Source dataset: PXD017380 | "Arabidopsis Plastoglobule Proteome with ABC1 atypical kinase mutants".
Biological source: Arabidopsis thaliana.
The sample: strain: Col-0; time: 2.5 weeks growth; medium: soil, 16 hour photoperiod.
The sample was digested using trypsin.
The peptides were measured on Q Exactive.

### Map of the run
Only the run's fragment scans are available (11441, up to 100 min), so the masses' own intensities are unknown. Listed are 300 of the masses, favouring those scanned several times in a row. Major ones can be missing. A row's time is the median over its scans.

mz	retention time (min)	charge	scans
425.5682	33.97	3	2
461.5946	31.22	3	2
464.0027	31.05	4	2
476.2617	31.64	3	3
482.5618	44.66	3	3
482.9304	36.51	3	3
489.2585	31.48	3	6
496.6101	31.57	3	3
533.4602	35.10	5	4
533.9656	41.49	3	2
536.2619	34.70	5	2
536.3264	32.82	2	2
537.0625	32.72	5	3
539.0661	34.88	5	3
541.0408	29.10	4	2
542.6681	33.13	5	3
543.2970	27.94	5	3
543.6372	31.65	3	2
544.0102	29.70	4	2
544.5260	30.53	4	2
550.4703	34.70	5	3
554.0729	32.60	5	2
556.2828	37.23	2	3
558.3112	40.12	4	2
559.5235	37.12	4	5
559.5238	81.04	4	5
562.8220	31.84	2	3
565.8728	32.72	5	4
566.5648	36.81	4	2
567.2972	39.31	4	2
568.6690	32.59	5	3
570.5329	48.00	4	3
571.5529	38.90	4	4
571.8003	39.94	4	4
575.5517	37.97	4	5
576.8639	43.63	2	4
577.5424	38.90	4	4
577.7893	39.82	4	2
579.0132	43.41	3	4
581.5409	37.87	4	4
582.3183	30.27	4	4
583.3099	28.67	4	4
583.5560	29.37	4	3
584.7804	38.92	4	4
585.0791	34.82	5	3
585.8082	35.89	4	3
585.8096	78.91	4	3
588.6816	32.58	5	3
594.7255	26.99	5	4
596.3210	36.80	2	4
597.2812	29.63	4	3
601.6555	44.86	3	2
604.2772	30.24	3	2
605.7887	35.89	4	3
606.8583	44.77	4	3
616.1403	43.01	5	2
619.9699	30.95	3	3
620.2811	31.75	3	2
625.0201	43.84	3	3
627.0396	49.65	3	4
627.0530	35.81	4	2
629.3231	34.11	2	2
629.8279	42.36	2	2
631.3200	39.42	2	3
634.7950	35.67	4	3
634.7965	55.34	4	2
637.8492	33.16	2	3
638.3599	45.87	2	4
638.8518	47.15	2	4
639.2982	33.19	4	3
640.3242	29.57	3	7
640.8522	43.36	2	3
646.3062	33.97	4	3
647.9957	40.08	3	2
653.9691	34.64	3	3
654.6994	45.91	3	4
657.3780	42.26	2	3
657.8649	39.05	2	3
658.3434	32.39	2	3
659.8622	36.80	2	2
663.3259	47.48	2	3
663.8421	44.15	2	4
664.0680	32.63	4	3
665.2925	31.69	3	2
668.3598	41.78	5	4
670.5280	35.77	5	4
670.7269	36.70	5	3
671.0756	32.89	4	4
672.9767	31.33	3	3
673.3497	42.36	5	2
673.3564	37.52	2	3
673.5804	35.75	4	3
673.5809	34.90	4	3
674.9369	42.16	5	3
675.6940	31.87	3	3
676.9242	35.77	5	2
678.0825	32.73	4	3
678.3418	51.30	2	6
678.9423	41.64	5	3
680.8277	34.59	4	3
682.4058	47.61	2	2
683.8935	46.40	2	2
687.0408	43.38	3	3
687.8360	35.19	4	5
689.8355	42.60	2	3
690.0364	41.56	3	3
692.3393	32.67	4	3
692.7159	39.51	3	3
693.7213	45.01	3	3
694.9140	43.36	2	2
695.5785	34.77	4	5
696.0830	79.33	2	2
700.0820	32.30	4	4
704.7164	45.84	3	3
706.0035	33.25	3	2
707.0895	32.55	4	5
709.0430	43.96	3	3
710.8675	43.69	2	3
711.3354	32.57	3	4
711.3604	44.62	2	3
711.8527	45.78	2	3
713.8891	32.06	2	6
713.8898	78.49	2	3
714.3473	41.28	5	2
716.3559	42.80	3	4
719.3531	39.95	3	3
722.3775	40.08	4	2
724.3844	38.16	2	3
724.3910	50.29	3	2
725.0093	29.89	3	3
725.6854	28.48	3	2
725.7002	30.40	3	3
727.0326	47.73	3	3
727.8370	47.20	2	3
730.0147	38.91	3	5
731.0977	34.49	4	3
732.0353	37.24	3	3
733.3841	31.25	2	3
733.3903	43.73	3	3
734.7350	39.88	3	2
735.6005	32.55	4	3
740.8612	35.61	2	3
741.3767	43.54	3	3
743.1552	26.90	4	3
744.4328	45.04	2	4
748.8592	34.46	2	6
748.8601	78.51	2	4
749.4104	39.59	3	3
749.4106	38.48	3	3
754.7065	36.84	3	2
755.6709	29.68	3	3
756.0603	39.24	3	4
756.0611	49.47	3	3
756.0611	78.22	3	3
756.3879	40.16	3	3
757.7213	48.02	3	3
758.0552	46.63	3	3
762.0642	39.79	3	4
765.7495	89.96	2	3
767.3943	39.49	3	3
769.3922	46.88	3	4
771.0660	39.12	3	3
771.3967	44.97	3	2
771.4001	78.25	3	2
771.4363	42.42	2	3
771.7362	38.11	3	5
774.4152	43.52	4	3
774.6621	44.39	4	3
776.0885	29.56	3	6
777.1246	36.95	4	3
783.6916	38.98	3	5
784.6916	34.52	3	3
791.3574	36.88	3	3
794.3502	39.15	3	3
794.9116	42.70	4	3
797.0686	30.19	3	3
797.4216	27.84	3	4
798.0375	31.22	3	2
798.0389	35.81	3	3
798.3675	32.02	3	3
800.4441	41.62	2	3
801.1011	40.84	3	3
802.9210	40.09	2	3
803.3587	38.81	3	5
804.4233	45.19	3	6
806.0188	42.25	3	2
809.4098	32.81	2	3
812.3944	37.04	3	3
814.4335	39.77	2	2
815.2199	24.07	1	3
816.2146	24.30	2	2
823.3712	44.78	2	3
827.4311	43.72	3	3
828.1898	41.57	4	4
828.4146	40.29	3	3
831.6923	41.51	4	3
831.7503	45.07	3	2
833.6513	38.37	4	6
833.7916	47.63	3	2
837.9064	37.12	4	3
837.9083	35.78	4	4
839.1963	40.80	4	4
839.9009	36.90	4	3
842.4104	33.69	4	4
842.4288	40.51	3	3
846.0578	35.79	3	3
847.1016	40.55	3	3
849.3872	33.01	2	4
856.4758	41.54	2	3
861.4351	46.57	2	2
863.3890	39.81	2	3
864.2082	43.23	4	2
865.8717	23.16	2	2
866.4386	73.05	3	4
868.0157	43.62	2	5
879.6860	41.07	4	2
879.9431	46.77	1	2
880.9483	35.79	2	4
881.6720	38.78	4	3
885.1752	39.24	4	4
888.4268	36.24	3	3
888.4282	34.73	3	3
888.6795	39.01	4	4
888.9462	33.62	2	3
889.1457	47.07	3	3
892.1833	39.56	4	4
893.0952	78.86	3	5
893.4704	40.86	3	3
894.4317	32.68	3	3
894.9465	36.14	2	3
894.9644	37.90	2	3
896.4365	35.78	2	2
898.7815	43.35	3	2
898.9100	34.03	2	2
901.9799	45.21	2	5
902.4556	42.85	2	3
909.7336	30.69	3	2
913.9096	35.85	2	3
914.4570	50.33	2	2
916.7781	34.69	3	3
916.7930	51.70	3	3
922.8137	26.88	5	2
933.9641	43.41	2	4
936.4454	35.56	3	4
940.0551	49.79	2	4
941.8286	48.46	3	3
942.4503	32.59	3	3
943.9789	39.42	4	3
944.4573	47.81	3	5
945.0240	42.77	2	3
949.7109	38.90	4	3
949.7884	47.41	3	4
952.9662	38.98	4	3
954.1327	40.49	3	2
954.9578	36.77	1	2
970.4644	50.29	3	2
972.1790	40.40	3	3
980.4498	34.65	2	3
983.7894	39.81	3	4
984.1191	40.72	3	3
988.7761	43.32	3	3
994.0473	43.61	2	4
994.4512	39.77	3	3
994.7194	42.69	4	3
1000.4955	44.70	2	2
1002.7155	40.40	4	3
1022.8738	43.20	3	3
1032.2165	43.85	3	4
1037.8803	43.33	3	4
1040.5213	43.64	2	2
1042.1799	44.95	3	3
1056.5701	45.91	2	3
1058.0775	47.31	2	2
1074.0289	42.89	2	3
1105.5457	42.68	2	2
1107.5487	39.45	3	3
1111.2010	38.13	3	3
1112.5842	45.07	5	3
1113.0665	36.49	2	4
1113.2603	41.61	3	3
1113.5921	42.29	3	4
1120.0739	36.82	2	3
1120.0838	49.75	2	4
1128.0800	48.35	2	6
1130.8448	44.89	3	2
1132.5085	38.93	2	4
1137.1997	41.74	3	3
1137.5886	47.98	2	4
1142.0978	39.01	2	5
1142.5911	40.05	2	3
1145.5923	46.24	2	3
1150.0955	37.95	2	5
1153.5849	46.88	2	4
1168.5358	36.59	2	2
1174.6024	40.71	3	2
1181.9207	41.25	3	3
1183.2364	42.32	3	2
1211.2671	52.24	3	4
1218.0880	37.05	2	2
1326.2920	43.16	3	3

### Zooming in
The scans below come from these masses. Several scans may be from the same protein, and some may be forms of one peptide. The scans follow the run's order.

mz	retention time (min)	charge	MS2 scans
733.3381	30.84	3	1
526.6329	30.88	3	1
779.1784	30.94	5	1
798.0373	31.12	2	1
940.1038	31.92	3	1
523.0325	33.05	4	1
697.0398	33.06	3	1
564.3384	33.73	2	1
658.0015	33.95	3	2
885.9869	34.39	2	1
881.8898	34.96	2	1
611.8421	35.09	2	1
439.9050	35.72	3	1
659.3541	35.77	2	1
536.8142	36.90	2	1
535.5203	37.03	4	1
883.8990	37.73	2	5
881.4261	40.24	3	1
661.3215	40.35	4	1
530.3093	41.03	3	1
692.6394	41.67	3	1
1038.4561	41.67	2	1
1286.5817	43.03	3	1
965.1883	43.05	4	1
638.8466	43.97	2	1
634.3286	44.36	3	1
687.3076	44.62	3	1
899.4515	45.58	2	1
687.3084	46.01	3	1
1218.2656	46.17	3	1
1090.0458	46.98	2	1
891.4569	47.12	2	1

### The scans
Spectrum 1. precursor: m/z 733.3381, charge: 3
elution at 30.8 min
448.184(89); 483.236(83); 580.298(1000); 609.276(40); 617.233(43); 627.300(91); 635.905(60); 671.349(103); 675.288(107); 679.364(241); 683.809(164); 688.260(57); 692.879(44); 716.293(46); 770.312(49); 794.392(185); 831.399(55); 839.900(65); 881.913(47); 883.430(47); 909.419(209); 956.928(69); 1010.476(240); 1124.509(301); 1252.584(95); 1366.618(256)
Peaks accounted for: 483.236: y4 | 580.298: y5 +P | 679.364: y6 +V | 794.392: y7 +D | 909.419: y8 +D | 1010.476: y9 +T | 1124.509: y10 +N | 1252.584: y11 +Q | 1366.618: y12 +N | 683.809: y12 2+ | 839.900: y15 2+ +NVV | 956.928: y17 2+ +SM(ox) | 675.288: y12-NH3 2+ | 617.233: b6-NH3 | 716.293: b7-NH3 | 448.184: internal SM(ox)NV
Sequences that fit:
* GDISM(ox)NVVNQNTDDVPHGNR (secure)

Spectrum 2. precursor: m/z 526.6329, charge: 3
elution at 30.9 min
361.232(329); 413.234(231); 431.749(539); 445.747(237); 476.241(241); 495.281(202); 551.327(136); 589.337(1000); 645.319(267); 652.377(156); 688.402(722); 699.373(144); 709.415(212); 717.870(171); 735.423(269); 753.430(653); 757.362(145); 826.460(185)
Peaks accounted for: 476.241: y4 | 589.337: y5 +L | 688.402: y6 +V | 413.234: y7 2+ +H | 551.327: b5 | 652.377: b6 +T | 753.430: b7 +T | 445.747: b8 2+ +H | 495.281: b9 2+ +V | 735.423: b7-H2O
Sequences that fit:
* SRPPITTHVLDVSR (probable)

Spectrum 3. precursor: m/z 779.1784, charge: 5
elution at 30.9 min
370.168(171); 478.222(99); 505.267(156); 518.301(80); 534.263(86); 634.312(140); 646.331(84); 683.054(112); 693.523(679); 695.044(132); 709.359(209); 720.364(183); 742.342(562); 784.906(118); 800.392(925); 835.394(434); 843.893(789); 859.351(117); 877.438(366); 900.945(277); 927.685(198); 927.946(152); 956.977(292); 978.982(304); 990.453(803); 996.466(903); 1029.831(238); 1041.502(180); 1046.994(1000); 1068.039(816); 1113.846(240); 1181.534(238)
Peaks accounted for: 518.301: y4 | 720.364: y6 +SD | 1181.534: y11 | 800.392: y15 2+ | 843.893: y16 2+ +S | 956.977: y18 2+ +IL | 996.466: y27 3+ | 709.359: b8 | 990.453: b19 2+ | 1046.994: b20 2+ +I | 835.394: y16-NH3 2+
Sequences that fit:
* GKPGQSPGPVSEENQKDDEILSPAHLTGESSSDKENK (probable)

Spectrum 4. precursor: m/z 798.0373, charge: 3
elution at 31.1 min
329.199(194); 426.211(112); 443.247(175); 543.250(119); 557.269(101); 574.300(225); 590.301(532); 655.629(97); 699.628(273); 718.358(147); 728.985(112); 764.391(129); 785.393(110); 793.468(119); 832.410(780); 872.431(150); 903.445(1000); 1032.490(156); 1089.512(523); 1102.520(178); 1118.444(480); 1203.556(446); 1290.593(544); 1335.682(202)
Peaks accounted for: 329.199: y3 +GPR | 590.301: y5 +FN | 718.358: y6 +Q | 832.410: y7 +N | 903.445: y8 +A | 1032.490: y9 +E | 1089.512: y10 +G | 1203.556: y11 +N | 1290.593: y12 +S | 574.300: b5 | 785.393: b7 +PN | 872.431: b8 +S | 1102.520: b10 +TE | 426.211: y4-NH3 | 557.269: b5-NH3 | 543.250: b10-NH3 2+
Sequences that fit:
* NKPSFPNSTESNGEANQFNGPR (secure)

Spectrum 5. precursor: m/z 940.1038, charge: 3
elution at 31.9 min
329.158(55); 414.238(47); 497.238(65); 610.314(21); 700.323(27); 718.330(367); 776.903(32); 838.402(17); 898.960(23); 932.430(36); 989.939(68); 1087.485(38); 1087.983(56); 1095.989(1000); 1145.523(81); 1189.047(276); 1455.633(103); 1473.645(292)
Peaks accounted for: 718.330: y6 | 989.939: y18 2+ | 1095.989: y20 2+ +PD | 1145.523: y21 2+ +V | 1189.047: y22 2+ +S | 700.323: y6-H2O | 1087.485: y20-NH3 2+ | 610.314: b7-H2O | 1087.983: y20-NH3 2+ 13C
Sequences that fit:
* AAEGISVPDNSQGQSDKDTSIPETDEK (uncertain)

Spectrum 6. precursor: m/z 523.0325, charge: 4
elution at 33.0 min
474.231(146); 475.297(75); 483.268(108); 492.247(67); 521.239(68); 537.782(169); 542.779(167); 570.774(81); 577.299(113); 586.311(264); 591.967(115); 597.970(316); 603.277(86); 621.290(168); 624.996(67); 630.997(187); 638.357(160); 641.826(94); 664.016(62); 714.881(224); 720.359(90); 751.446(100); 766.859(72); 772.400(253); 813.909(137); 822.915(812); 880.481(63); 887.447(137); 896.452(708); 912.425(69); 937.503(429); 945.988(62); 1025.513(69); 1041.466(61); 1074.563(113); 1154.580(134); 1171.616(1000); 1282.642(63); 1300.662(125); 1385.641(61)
Peaks accounted for: 475.297: y4 | 638.357: y5 +Y | 751.446: y6 +I | 880.481: y7 +E | 937.503: y8 +G | 1074.563: y9 +H | 537.782: y9 2+ | 1171.616: y10 +P | 586.311: y10 2+ | 1300.662: y11 +E | 714.881: y12 2+ +K | 772.400: y13 2+ +D | 822.915: y14 2+ +T | 896.452: y15 2+ +F | 597.970: y15 3+ | 945.988: y16 2+ +V | 630.997: y16 3+ | 664.016: y17 3+ +V | 1154.580: y10-NH3 | 577.299: y10-H2O 2+ | 1282.642: y11-H2O | 641.826: y11-H2O 2+ | 813.909: y14-H2O 2+ | 887.447: y15-H2O 2+ | 492.247: internal FTDK
Sequences that fit:
* VVVFTDKEPHGEIYTNLK (secure)

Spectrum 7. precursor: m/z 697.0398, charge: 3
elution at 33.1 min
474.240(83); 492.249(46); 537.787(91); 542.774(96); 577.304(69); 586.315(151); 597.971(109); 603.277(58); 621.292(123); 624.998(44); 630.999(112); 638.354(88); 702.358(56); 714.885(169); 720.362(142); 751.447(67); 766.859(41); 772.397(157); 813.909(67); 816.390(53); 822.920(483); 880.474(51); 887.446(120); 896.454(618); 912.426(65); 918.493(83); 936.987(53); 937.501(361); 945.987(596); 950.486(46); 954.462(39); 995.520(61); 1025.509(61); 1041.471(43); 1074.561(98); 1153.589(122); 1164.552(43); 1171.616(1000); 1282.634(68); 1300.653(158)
The same neutral mass as scan 6, in a different charge state and at about the same time. Shared peaks include scan 6's y10 2+, y11, y12 2+, y13 2+, y14 2+, y15 2+, y15 3+ and y16 2+.
Peaks accounted for: 638.354: y5 | 751.447: y6 +I | 880.474: y7 +E | 937.501: y8 +G | 1074.561: y9 +H | 537.787: y9 2+ | 1171.616: y10 +P | 586.315: y10 2+ | 1300.653: y11 +E | 714.885: y12 2+ +K | 772.397: y13 2+ +D | 822.920: y14 2+ +T | 896.454: y15 2+ +F | 597.971: y15 3+ | 945.987: y16 2+ +V | 995.520: y17 2+ +V | 918.493: b8 | 1153.589: y10-H2O | 577.304: y10-H2O 2+ | 1282.634: y11-H2O | 813.909: y14-H2O 2+ | 887.446: y15-H2O 2+ | 936.987: y16-H2O 2+ | 492.249: internal FTDK
Sequences that fit:
* VVVFTDKEPHGEIYTNLK (secure)

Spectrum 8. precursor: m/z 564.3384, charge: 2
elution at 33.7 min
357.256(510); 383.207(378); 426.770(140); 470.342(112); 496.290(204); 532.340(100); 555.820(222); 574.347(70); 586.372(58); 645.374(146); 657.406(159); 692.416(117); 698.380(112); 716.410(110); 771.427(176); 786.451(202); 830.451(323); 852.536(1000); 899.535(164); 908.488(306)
Peaks accounted for: 357.256: y3 +PIK | 470.342: y4 +I | 852.536: y7 +PWV | 426.770: y7 2+ | 771.427: b6 | 532.340: p-CH4SO 2+ | 555.820: p-NH3 2+ | 383.207: internal PWV
Sequences that fit:
* M(ox)KPWVIPIK (probable)

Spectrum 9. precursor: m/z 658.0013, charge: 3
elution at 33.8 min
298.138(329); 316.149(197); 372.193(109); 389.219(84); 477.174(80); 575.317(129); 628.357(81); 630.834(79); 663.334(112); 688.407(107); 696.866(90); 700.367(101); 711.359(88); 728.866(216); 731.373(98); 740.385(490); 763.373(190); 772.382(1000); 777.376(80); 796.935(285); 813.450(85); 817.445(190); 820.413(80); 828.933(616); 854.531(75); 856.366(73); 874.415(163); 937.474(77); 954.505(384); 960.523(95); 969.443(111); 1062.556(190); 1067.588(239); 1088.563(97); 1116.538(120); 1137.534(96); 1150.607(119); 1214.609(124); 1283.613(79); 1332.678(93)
Peaks accounted for: 389.219: y3 +QNK | 575.317: y5 +SV | 688.407: y6 +L | 817.445: y7 +E | 954.505: y8 +H | 1067.588: y9 +I | 1214.609: y10 +M(ox) | 728.866: y12 2+ +NQ | 772.382: y13 2+ +S | 828.933: y14 2+ +I | 316.149: b3 +DSI | 372.193: y3-NH3 | 937.474: y8-NH3 | 663.334: y11-NH3 2+ | 696.866: y12-CH4SO 2+ | 740.385: y13-CH4SO 2+ | 763.373: y13-H2O 2+ | 820.413: y14-NH3 2+ | 298.138: b3-H2O | 1137.534: b10-H2O
Sequences that fit:
* DSIISNQM(ox)IHELSVQNK (secure)

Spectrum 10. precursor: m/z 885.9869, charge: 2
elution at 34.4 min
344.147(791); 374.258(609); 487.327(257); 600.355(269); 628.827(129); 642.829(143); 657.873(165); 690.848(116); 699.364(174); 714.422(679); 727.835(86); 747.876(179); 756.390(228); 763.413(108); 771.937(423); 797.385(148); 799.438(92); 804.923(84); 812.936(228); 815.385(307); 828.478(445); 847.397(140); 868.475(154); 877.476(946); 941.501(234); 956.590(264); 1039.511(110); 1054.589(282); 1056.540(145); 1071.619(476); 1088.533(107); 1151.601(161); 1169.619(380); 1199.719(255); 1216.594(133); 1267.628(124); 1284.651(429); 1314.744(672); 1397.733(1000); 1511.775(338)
Peaks accounted for: 487.327: y4 | 956.590: y8 | 1071.619: y9 +D | 1199.719: y10 +K | 600.355: y10 2+ | 1314.744: y11 +D | 657.873: y11 2+ | 714.422: y12 2+ +L | 771.937: y13 2+ +D | 344.147: b3 +DLD | 815.385: b7 | 1284.651: b11 | 642.829: b11 2+ | 1397.733: b12 +I | 699.364: b12 2+ | 1511.775: b13 +N | 756.390: b13 2+ | 812.936: b14 2+ +L | 1054.589: y9-NH3 | 763.413: y13-NH3 2+ | 1039.511: b9-H2O | 1267.628: b11-NH3 | 690.848: b12-NH3 2+ | 747.876: b13-NH3 2+ | 877.476: p-NH3 2+
Sequences that fit:
* DLDLDKDKNNLINLK (secure)

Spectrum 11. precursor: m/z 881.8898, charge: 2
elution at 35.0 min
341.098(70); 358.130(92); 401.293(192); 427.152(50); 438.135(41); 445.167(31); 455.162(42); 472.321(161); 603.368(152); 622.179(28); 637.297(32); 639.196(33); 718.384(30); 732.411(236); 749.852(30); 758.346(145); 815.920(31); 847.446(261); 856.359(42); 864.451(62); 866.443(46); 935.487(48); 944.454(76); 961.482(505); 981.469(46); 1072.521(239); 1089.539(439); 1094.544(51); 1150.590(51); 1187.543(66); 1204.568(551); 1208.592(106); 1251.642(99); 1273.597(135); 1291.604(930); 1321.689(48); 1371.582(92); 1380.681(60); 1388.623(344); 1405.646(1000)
Peaks accounted for: 401.293: y3 +LIR | 472.321: y4 +A | 603.368: y5 +M | 732.411: y6 +E | 847.446: y7 +D | 961.482: y8 +N | 1089.539: y9 +Q | 1204.568: y10 +D | 1291.604: y11 +S | 1405.646: y12 +N | 944.454: y8-NH3 | 1072.521: y9-NH3 | 1187.543: y10-NH3 | 1273.597: y11-H2O | 637.297: y11-H2O 2+ | 1388.623: y12-NH3 | 758.346: y13-H2O 2+ | 445.167: internal QNSD
Sequences that fit:
* DNQNSDQNDEMALIR (secure)

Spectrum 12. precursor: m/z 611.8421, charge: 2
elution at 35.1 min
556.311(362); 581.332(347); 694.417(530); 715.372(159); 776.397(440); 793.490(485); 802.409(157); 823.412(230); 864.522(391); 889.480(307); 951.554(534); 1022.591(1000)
Peaks accounted for: 581.332: y5 | 694.417: y6 +L | 793.490: y7 +V | 864.522: y8 +A | 951.554: y9 +S | 1022.591: y10 +A
Sequences that fit:
* AEASAVLFTSVK (secure)

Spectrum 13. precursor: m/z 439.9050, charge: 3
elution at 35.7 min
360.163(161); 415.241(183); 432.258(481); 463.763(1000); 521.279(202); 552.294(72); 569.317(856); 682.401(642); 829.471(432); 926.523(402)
Peaks accounted for: 432.258: y4 | 569.317: y5 +H | 682.401: y6 +L | 829.471: y7 +F | 415.241: y7 2+ | 926.523: y8 +P | 463.763: y8 2+ | 521.279: y9 2+ +D | 552.294: y5-NH3
Sequences that fit:
* IYDPFLHGISR (secure)

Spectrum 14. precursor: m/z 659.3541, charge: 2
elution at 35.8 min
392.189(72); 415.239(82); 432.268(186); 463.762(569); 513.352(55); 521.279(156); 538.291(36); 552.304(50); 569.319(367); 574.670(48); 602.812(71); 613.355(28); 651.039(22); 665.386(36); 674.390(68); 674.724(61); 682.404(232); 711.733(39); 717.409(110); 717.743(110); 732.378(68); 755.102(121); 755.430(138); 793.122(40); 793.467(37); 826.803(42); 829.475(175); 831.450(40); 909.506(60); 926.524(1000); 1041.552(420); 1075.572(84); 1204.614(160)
Same neutral mass as scan 13, in a different charge state and at about the same time. The peaks in common include that scan's y5, y6, y7, y7 2+, y8, y8 2+ and y9 2+.
Peaks accounted for: 569.319: y5 | 682.404: y6 +L | 829.475: y7 +F | 415.239: y7 2+ | 926.524: y8 +P | 463.762: y8 2+ | 1041.552: y9 +D | 521.279: y9 2+ | 1204.614: y10 +Y | 602.812: y10 2+ | 909.506: y8-NH3
Sequences that fit:
* IYDPFLHGISR (secure)

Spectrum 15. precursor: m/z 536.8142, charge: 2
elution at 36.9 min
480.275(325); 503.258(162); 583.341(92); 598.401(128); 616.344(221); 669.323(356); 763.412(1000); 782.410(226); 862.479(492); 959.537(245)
Peaks accounted for: 503.258: y5 | 616.344: y6 +L | 763.412: y7 +F | 862.479: y8 +V | 959.537: y9 +P | 480.275: y9 2+
Sequences that fit:
* IPVFLDGGVR (secure)

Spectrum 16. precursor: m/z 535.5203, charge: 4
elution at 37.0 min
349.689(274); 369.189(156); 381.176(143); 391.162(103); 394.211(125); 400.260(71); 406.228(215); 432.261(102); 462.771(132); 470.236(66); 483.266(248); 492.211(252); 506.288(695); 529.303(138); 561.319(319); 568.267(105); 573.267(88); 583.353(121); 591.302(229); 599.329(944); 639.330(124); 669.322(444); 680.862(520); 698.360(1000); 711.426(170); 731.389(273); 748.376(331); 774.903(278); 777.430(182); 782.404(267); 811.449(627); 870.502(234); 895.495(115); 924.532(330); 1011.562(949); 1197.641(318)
Peaks accounted for: 432.261: y3 +EKR | 698.360: y5 +HE | 349.689: y5 2+ | 811.449: y6 +I | 406.228: y6 2+ | 924.532: y7 +L | 462.771: y7 2+ | 1011.562: y8 +S | 506.288: y8 2+ | 1197.641: y9 +W | 599.329: y9 2+ | 680.862: y10 2+ +Y | 731.389: y11 2+ +T | 774.903: y12 2+ +S | 492.211: b4 | 573.267: b5-H2O | 391.162: internal FDQ
Sequences that fit:
* TFDQVSTYWSLIHEEKR (secure)

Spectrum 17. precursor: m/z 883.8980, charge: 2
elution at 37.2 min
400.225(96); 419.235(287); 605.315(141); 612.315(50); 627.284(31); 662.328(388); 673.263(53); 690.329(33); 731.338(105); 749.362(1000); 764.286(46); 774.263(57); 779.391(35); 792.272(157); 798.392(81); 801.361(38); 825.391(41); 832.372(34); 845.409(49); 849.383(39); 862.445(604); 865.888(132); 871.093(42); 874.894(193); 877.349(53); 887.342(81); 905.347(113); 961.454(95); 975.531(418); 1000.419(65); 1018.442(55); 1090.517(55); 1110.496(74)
Peaks accounted for: nothing assigned
Sequences that fit: unidentified

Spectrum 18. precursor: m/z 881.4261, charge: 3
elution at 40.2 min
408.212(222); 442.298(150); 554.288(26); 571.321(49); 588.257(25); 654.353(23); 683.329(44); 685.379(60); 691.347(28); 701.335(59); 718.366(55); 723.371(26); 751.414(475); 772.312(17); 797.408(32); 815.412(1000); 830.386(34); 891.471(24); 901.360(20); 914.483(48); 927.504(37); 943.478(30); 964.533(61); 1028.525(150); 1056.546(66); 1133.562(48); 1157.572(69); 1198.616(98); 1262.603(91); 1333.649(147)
Peaks accounted for: 571.321: y5 | 718.366: y6 +M(ox) | 815.412: y7 +P | 408.212: y7 2+ | 914.483: y8 +V | 1028.525: y9 +N | 1157.572: y10 +E | 685.379: b6 | 927.504: b8 +EL | 1056.546: b9 +E | 554.288: y5-NH3 | 701.335: y6-NH3 | 751.414: y7-CH4SO | 797.408: y7-H2O
Sequences that fit:
* LISELEELEGENEENVPM(ox)EPGIR (probable)

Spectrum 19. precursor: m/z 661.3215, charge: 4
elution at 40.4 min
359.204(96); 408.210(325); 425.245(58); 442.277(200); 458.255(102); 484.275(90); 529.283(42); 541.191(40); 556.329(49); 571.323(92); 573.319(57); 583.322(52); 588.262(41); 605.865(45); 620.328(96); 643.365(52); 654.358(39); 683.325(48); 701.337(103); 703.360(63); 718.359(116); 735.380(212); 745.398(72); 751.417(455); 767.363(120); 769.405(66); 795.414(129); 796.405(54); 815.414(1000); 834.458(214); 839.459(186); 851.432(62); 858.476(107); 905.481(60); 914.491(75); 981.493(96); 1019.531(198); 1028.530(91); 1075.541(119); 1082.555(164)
Same neutral mass as scan 18, at another charge and at about the same time. Recurring here: scan 18's y5, y6, y7, y7 2+, y8 and y9.
Peaks accounted for: 442.277: y4 | 571.323: y5 +E | 718.359: y6 +M(ox) | 815.414: y7 +P | 408.210: y7 2+ | 914.491: y8 +V | 1028.530: y9 +N | 556.329: b5 | 654.358: y6-CH4SO | 701.337: y6-NH3 | 751.417: y7-CH4SO | 425.245: b4-H2O | 796.405: b7-H2O
Sequences that fit:
* LISELEELEGENEENVPM(ox)EPGIR (probable)

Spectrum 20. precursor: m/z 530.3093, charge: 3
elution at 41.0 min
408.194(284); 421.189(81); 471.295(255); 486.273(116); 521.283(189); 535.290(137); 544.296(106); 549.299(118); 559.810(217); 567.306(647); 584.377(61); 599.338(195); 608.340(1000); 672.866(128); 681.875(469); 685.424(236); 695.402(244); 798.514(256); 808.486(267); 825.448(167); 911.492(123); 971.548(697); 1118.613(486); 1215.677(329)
Peaks accounted for: 567.306: y4 | 695.402: y5 +K | 808.486: y6 +L | 971.548: y7 +Y | 486.273: y7 2+ | 1118.613: y8 +F | 559.810: y8 2+ | 1215.677: y9 +P | 608.340: y9 2+ | 681.875: y10 2+ +F | 471.295: b4 | 549.299: y4-H2O | 408.194: internal PFY
Sequences that fit:
* ILFPFYLKPWHK (secure)

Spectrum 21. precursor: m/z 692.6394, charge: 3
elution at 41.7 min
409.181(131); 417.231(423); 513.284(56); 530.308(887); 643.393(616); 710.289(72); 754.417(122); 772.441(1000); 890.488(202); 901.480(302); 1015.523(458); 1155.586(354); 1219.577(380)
Peaks accounted for: 530.308: y4 | 643.393: y5 +I | 772.441: y6 +E | 901.480: y7 +E | 1015.523: y8 +N | 1219.577: y10 +GM(ox) | 710.289: b5 | 513.284: y4-NH3 | 754.417: y6-H2O | 1155.586: y10-CH4SO
Sequences that fit:
* NFFDWM(ox)GM(ox)NEEILNQR (secure)

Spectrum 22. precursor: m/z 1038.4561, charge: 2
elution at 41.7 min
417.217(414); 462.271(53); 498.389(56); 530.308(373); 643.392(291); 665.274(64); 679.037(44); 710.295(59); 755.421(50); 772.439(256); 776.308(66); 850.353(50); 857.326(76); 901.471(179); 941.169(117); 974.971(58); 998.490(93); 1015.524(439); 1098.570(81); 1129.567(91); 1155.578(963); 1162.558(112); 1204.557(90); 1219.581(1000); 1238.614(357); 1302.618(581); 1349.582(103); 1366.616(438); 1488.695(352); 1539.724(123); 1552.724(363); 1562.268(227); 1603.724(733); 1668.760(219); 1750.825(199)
The same neutral mass as scan 21, at another charge and at about the same time. The peaks in common include scan 21's b5, y4, y5, y6, y7, y8 and y10.
Peaks accounted for: 417.217: y3 +NQR | 530.308: y4 +L | 643.392: y5 +I | 772.439: y6 +E | 901.471: y7 +E | 1015.524: y8 +N | 1162.558: y9 +M(ox) | 1219.581: y10 +G | 1366.616: y11 +M(ox) | 710.295: b5 | 857.326: b6 +M(ox) | 998.490: y8-NH3 | 1155.578: y10-CH4SO | 1302.618: y11-CH4SO | 1349.582: y11-NH3 | 1488.695: y12-CH4SO | 1603.724: y13-CH4SO | 850.353: b7-CH4SO
Sequences that fit:
* NFFDWM(ox)GM(ox)NEEILNQR (secure)

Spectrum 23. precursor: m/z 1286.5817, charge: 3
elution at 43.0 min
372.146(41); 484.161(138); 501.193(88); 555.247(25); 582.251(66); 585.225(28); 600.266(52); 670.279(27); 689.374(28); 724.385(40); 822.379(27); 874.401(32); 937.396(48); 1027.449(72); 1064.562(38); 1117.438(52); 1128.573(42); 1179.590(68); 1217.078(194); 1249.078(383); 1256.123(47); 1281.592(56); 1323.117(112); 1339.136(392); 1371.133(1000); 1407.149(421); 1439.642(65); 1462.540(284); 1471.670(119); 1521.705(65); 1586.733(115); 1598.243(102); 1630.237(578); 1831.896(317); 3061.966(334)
Peaks accounted for: 822.379: y6 | 937.396: y7 +D | 1521.705: y12 | 1249.078: y21 2+ | 1371.133: y23 2+ +PF | 372.146: b3 +QDQ | 501.193: b4 +E | 600.266: b5 +V | 1217.078: y21-CH4SO 2+ | 1339.136: y23-CH4SO 2+ | 484.161: b4-NH3 | 582.251: b5-H2O | 670.279: b6-NH3
Sequences that fit:
* QDQEVSTEEAPFPSLFSEEGEDLDKIDEM(ox)EEIR (probable)

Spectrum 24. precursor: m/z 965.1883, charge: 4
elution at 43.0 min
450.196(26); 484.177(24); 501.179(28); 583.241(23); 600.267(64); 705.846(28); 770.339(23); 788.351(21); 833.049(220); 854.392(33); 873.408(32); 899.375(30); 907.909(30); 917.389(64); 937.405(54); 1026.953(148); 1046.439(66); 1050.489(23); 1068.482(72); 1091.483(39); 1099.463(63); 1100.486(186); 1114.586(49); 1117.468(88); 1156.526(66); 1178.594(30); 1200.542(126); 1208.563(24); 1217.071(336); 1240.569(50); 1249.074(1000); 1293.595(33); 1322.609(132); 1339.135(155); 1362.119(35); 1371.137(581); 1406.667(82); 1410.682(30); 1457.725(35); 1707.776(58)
Same neutral mass as scan 23, in a different charge state and at about the same time. Shared peaks include scan 23's b5, y7, y21 2+ and y23 2+.
Peaks accounted for: 937.405: y7 | 1050.489: y8 +I | 1178.594: y9 +K | 1293.595: y10 +D | 1406.667: y11 +L | 1707.776: y14 +GED | 854.392: y14 2+ | 1026.953: y17 2+ +SEE | 1100.486: y18 2+ +F | 1200.542: y20 2+ +SL | 1249.074: y21 2+ +P | 833.049: y21 3+ | 1322.609: y22 2+ +F | 1371.137: y23 2+ +P | 600.267: b5 | 788.351: b7 +ST | 917.389: b8 +E | 1046.439: b9 +E | 1117.468: b10 +A | 1114.586: y9-CH4SO | 1457.725: y12-CH4SO | 1068.482: y18-CH4SO 2+ | 1091.483: y18-H2O 2+ | 1217.071: y21-CH4SO 2+ | 1240.569: y21-NH3 2+ | 1339.135: y23-CH4SO 2+ | 1362.119: y23-H2O 2+ | 484.177: b4-NH3 | 583.241: b5-NH3 | 770.339: b7-H2O | 899.375: b8-H2O | 1099.463: b10-H2O
Sequences that fit:
* QDQEVSTEEAPFPSLFSEEGEDLDKIDEM(ox)EEIR (secure)

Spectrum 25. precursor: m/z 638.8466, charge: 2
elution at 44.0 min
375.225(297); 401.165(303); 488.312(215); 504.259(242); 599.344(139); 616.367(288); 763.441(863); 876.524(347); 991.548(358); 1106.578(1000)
Peaks accounted for: 375.225: y3 +DIK | 488.312: y4 +I | 616.367: y5 +Q | 763.441: y6 +F | 876.524: y7 +L | 991.548: y8 +D | 1106.578: y9 +D | 401.165: b4 | 599.344: y5-NH3
Sequences that fit:
* GLDDLFQIDIK (secure)

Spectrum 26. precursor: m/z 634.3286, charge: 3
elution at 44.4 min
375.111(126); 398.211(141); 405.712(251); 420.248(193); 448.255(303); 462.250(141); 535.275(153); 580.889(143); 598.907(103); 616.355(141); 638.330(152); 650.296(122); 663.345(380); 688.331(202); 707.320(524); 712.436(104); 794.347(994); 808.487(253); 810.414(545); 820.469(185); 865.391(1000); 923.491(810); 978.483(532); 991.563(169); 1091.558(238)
Peaks accounted for: 420.248: y4 | 535.275: y5 +D | 650.296: y6 +D | 707.320: y7 +G | 794.347: y8 +S | 865.391: y9 +A | 978.483: y10 +L | 1091.558: y11 +L | 663.345: b6 | 810.414: b7 +F | 405.712: b7 2+ | 923.491: b8 +L | 462.250: b8 2+
Sequences that fit:
* DPSILHFLLASGDDVSSK (secure)

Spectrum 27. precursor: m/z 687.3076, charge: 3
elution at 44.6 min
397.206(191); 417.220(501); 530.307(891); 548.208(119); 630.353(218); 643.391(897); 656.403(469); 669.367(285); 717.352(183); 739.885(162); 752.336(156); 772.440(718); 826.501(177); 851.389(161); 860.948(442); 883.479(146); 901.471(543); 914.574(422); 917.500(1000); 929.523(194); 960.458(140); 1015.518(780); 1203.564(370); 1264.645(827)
Against scan 21, this peptide measures about 16.00 Da lighter. Shared peaks include scan 21's y4, y5, y6, y7 and y8. Moved by the same mass: that scan's y10 to 1203.564.
Peaks accounted for: 417.220: y3 +NQR | 530.307: y4 +L | 643.391: y5 +I | 772.440: y6 +E | 901.471: y7 +E | 1015.518: y8 +N | 1203.564: y10 +GM | 883.479: y7-H2O
Sequences that fit:
* NFFDWM(ox)GMNEEILNQR (probable)
* NFFDWMGM(ox)NEEILNQR (outside chance)

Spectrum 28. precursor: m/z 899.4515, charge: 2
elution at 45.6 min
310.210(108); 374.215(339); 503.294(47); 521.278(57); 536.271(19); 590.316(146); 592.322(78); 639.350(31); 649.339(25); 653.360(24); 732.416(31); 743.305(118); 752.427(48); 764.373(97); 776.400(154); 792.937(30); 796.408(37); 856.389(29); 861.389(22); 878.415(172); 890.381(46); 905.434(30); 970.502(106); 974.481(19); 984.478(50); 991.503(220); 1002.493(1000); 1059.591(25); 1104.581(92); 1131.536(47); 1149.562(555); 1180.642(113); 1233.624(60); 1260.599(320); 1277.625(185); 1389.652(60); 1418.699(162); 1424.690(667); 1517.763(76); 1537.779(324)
Peaks accounted for: 590.316: y5 | 776.400: y6 +W | 905.434: y7 +E | 1002.493: y8 +P | 1149.562: y9 +F | 1277.625: y10 +Q | 1424.690: y11 +F | 1537.779: y12 +L | 374.215: b3 +M(ox)LL | 521.278: b4 +F | 649.339: b5 +Q | 796.408: b6 +F | 984.478: y8-H2O | 1131.536: y9-H2O | 1260.599: y10-NH3 | 732.416: b6-CH4SO | 743.305: internal PEWSQD
Sequences that fit:
* M(ox)LLFQFPEWSQDLK (secure)

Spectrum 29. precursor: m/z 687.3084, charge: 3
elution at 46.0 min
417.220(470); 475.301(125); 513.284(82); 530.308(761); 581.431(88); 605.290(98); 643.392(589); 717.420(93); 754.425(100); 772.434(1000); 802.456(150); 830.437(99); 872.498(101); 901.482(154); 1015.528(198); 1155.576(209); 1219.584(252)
Same precursor as scan 27. A modification may sit on another residue here, which would move the fragments between the two sites. Shared peaks include that scan's y3, y4, y5, y6, y7 and y8.
Peaks accounted for: 417.220: y3 +NQR | 530.308: y4 +L | 643.392: y5 +I | 772.434: y6 +E | 901.482: y7 +E | 1015.528: y8 +N | 1219.584: y10 +GM(ox) | 513.284: y4-NH3 | 754.425: y6-H2O | 1155.576: y10-CH4SO
Sequences that fit:
* NFFDWMGM(ox)NEEILNQR (probable)
* NFFDWM(ox)GMNEEILNQR (outside chance)

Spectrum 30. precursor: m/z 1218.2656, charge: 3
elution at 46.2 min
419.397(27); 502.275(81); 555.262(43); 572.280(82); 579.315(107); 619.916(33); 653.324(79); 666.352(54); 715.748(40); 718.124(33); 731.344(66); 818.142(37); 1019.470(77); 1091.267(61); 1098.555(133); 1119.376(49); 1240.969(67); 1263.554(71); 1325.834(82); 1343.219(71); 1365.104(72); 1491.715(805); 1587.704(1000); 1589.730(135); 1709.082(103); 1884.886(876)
Peaks accounted for: 502.275: y6 | 731.344: y9 +GGD | 1587.704: y16 | 1884.886: y19 +PSL | 1491.715: y30 2+ | 572.280: b5 | 555.262: b5-NH3 | 579.315: internal PPVVAD
Sequences that fit:
* ANTWVVPPVVADSPSTFPSLPVEDETWGGDGGGVGR (uncertain)

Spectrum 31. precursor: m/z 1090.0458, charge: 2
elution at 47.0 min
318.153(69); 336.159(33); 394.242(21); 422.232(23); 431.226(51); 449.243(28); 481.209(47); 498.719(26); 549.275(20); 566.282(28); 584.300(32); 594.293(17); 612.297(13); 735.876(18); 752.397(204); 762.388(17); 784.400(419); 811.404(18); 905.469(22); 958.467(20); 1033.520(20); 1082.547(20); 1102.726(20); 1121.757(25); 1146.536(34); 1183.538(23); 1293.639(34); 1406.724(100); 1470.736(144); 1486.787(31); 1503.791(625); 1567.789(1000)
Peaks accounted for: 811.404: y6 | 958.467: y7 +F | 1146.536: y9 +ST | 1470.736: y12 +PNL | 735.876: y12 2+ | 1567.789: y13 +P | 784.400: y13 2+ | 449.243: b4 | 612.297: b5 +Y | 1033.520: b9 | 1503.791: y13-CH4SO | 752.397: y13-CH4SO 2+ | 431.226: b4-H2O | 594.293: b5-H2O | 336.159: internal SFT
Sequences that fit:
* ISFTYPPNLSTFFEM(ox)IQK (probable)

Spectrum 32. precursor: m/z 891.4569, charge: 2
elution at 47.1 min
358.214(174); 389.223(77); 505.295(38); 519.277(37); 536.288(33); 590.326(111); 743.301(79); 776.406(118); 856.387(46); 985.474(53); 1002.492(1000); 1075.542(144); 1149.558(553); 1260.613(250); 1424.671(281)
Against scan 28, the neutral mass is about 15.99 Da lighter. Shared peaks include that scan's y5, y6, y8, y9 and y11.
Peaks accounted for: 590.326: y5 | 776.406: y6 +W | 1002.492: y8 +PE | 1149.558: y9 +F | 1424.671: y11 +FQ | 358.214: b3 +MLL | 985.474: y8-NH3 | 1260.613: y10-NH3 | 536.288: internal LFQF | 743.301: internal PEWSQD
Sequences that fit:
* MLLFQFPEWSQDLK (probable)

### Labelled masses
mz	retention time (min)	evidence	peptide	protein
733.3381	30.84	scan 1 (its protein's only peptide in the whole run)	GDISM(ox)NVVNQNTDDVPHGNR	TIC236 (rests on one peptide)
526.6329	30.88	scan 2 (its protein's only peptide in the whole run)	SRPPITTHVLDVSR	TTL (rests on one peptide)
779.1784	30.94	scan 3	GKPGQSPGPVSEENQKDDEILSPAHLTGESSSDKENK	REC2
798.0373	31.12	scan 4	NKPSFPNSTESNGEANQFNGPR	REC2
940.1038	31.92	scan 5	AAEGISVPDNSQGQSDKDTSIPETDEK (uncertain)	hypothetical protein (A0A7G2E7Z7), if the peptide is right
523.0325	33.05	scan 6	VVVFTDKEPHGEIYTNLK	TIC214
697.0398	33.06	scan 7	VVVFTDKEPHGEIYTNLK	TIC214
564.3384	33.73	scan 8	M(ox)KPWVIPIK	TIC214
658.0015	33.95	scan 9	DSIISNQM(ox)IHELSVQNK	TIC214
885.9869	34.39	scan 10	DLDLDKDKNNLINLK	TIC214
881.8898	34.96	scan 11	DNQNSDQNDEMALIR	TIC214
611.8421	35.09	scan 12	AEASAVLFTSVK	hypothetical protein (A0A7G2E7Z7)
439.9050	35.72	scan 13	IYDPFLHGISR	TIC214
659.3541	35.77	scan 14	IYDPFLHGISR	TIC214
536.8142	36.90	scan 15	IPVFLDGGVR	(S)-2-hydroxy-acid oxidase (A0A5S9XDH6) (or a close relative)
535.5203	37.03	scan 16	TFDQVSTYWSLIHEEKR	TIC214
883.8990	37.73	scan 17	unassigned	-
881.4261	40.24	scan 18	LISELEELEGENEENVPM(ox)EPGIR	TIC214
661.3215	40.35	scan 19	LISELEELEGENEENVPM(ox)EPGIR	TIC214
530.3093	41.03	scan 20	ILFPFYLKPWHK	TIC214
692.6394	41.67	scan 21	NFFDWM(ox)GM(ox)NEEILNQR	TIC214
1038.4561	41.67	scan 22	NFFDWM(ox)GM(ox)NEEILNQR	TIC214
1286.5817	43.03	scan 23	QDQEVSTEEAPFPSLFSEEGEDLDKIDEM(ox)EEIR	TIC214
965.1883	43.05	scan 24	QDQEVSTEEAPFPSLFSEEGEDLDKIDEM(ox)EEIR	TIC214
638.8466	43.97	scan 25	GLDDLFQIDIK	REC2
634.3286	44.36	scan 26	DPSILHFLLASGDDVSSK	CYP97A3
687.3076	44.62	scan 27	NFFDWM(ox)GMNEEILNQR (site uncertain)	TIC214
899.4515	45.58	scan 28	M(ox)LLFQFPEWSQDLK	TIC214
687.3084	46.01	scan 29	NFFDWMGM(ox)NEEILNQR (site uncertain)	TIC214
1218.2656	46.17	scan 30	ANTWVVPPVVADSPSTFPSLPVEDETWGGDGGGVGR (uncertain)	REC2, if the peptide is right
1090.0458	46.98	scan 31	ISFTYPPNLSTFFEM(ox)IQK	TIC214
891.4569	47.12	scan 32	MLLFQFPEWSQDLK	TIC214

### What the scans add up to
- Scans 3, 4 and 25: 3 peptides of Protein REDUCED CHLOROPLAST COVERAGE 2 (REC2, F4JKH6). These scans cover residues 231-241, 1169-1205 and 1647-1668 of its 1819 residues. Scan 30 may belong here too.
- Scans 6, 7, 8, 9, 10, 11, 13, 14, 16, 18, 19, 20, 21, 22, 23, 24, 27, 28, 29, 31 and 32: 13 peptides of Protein TIC 214 (TIC214, P56785). These scans cover residues 263-295, 397-414, 425-441, 484-494, 611-633, 640-672, 801-814, 849-860, 983-999, 1396-1411, 1432-1440 and 1730-1744 of its 1786 residues.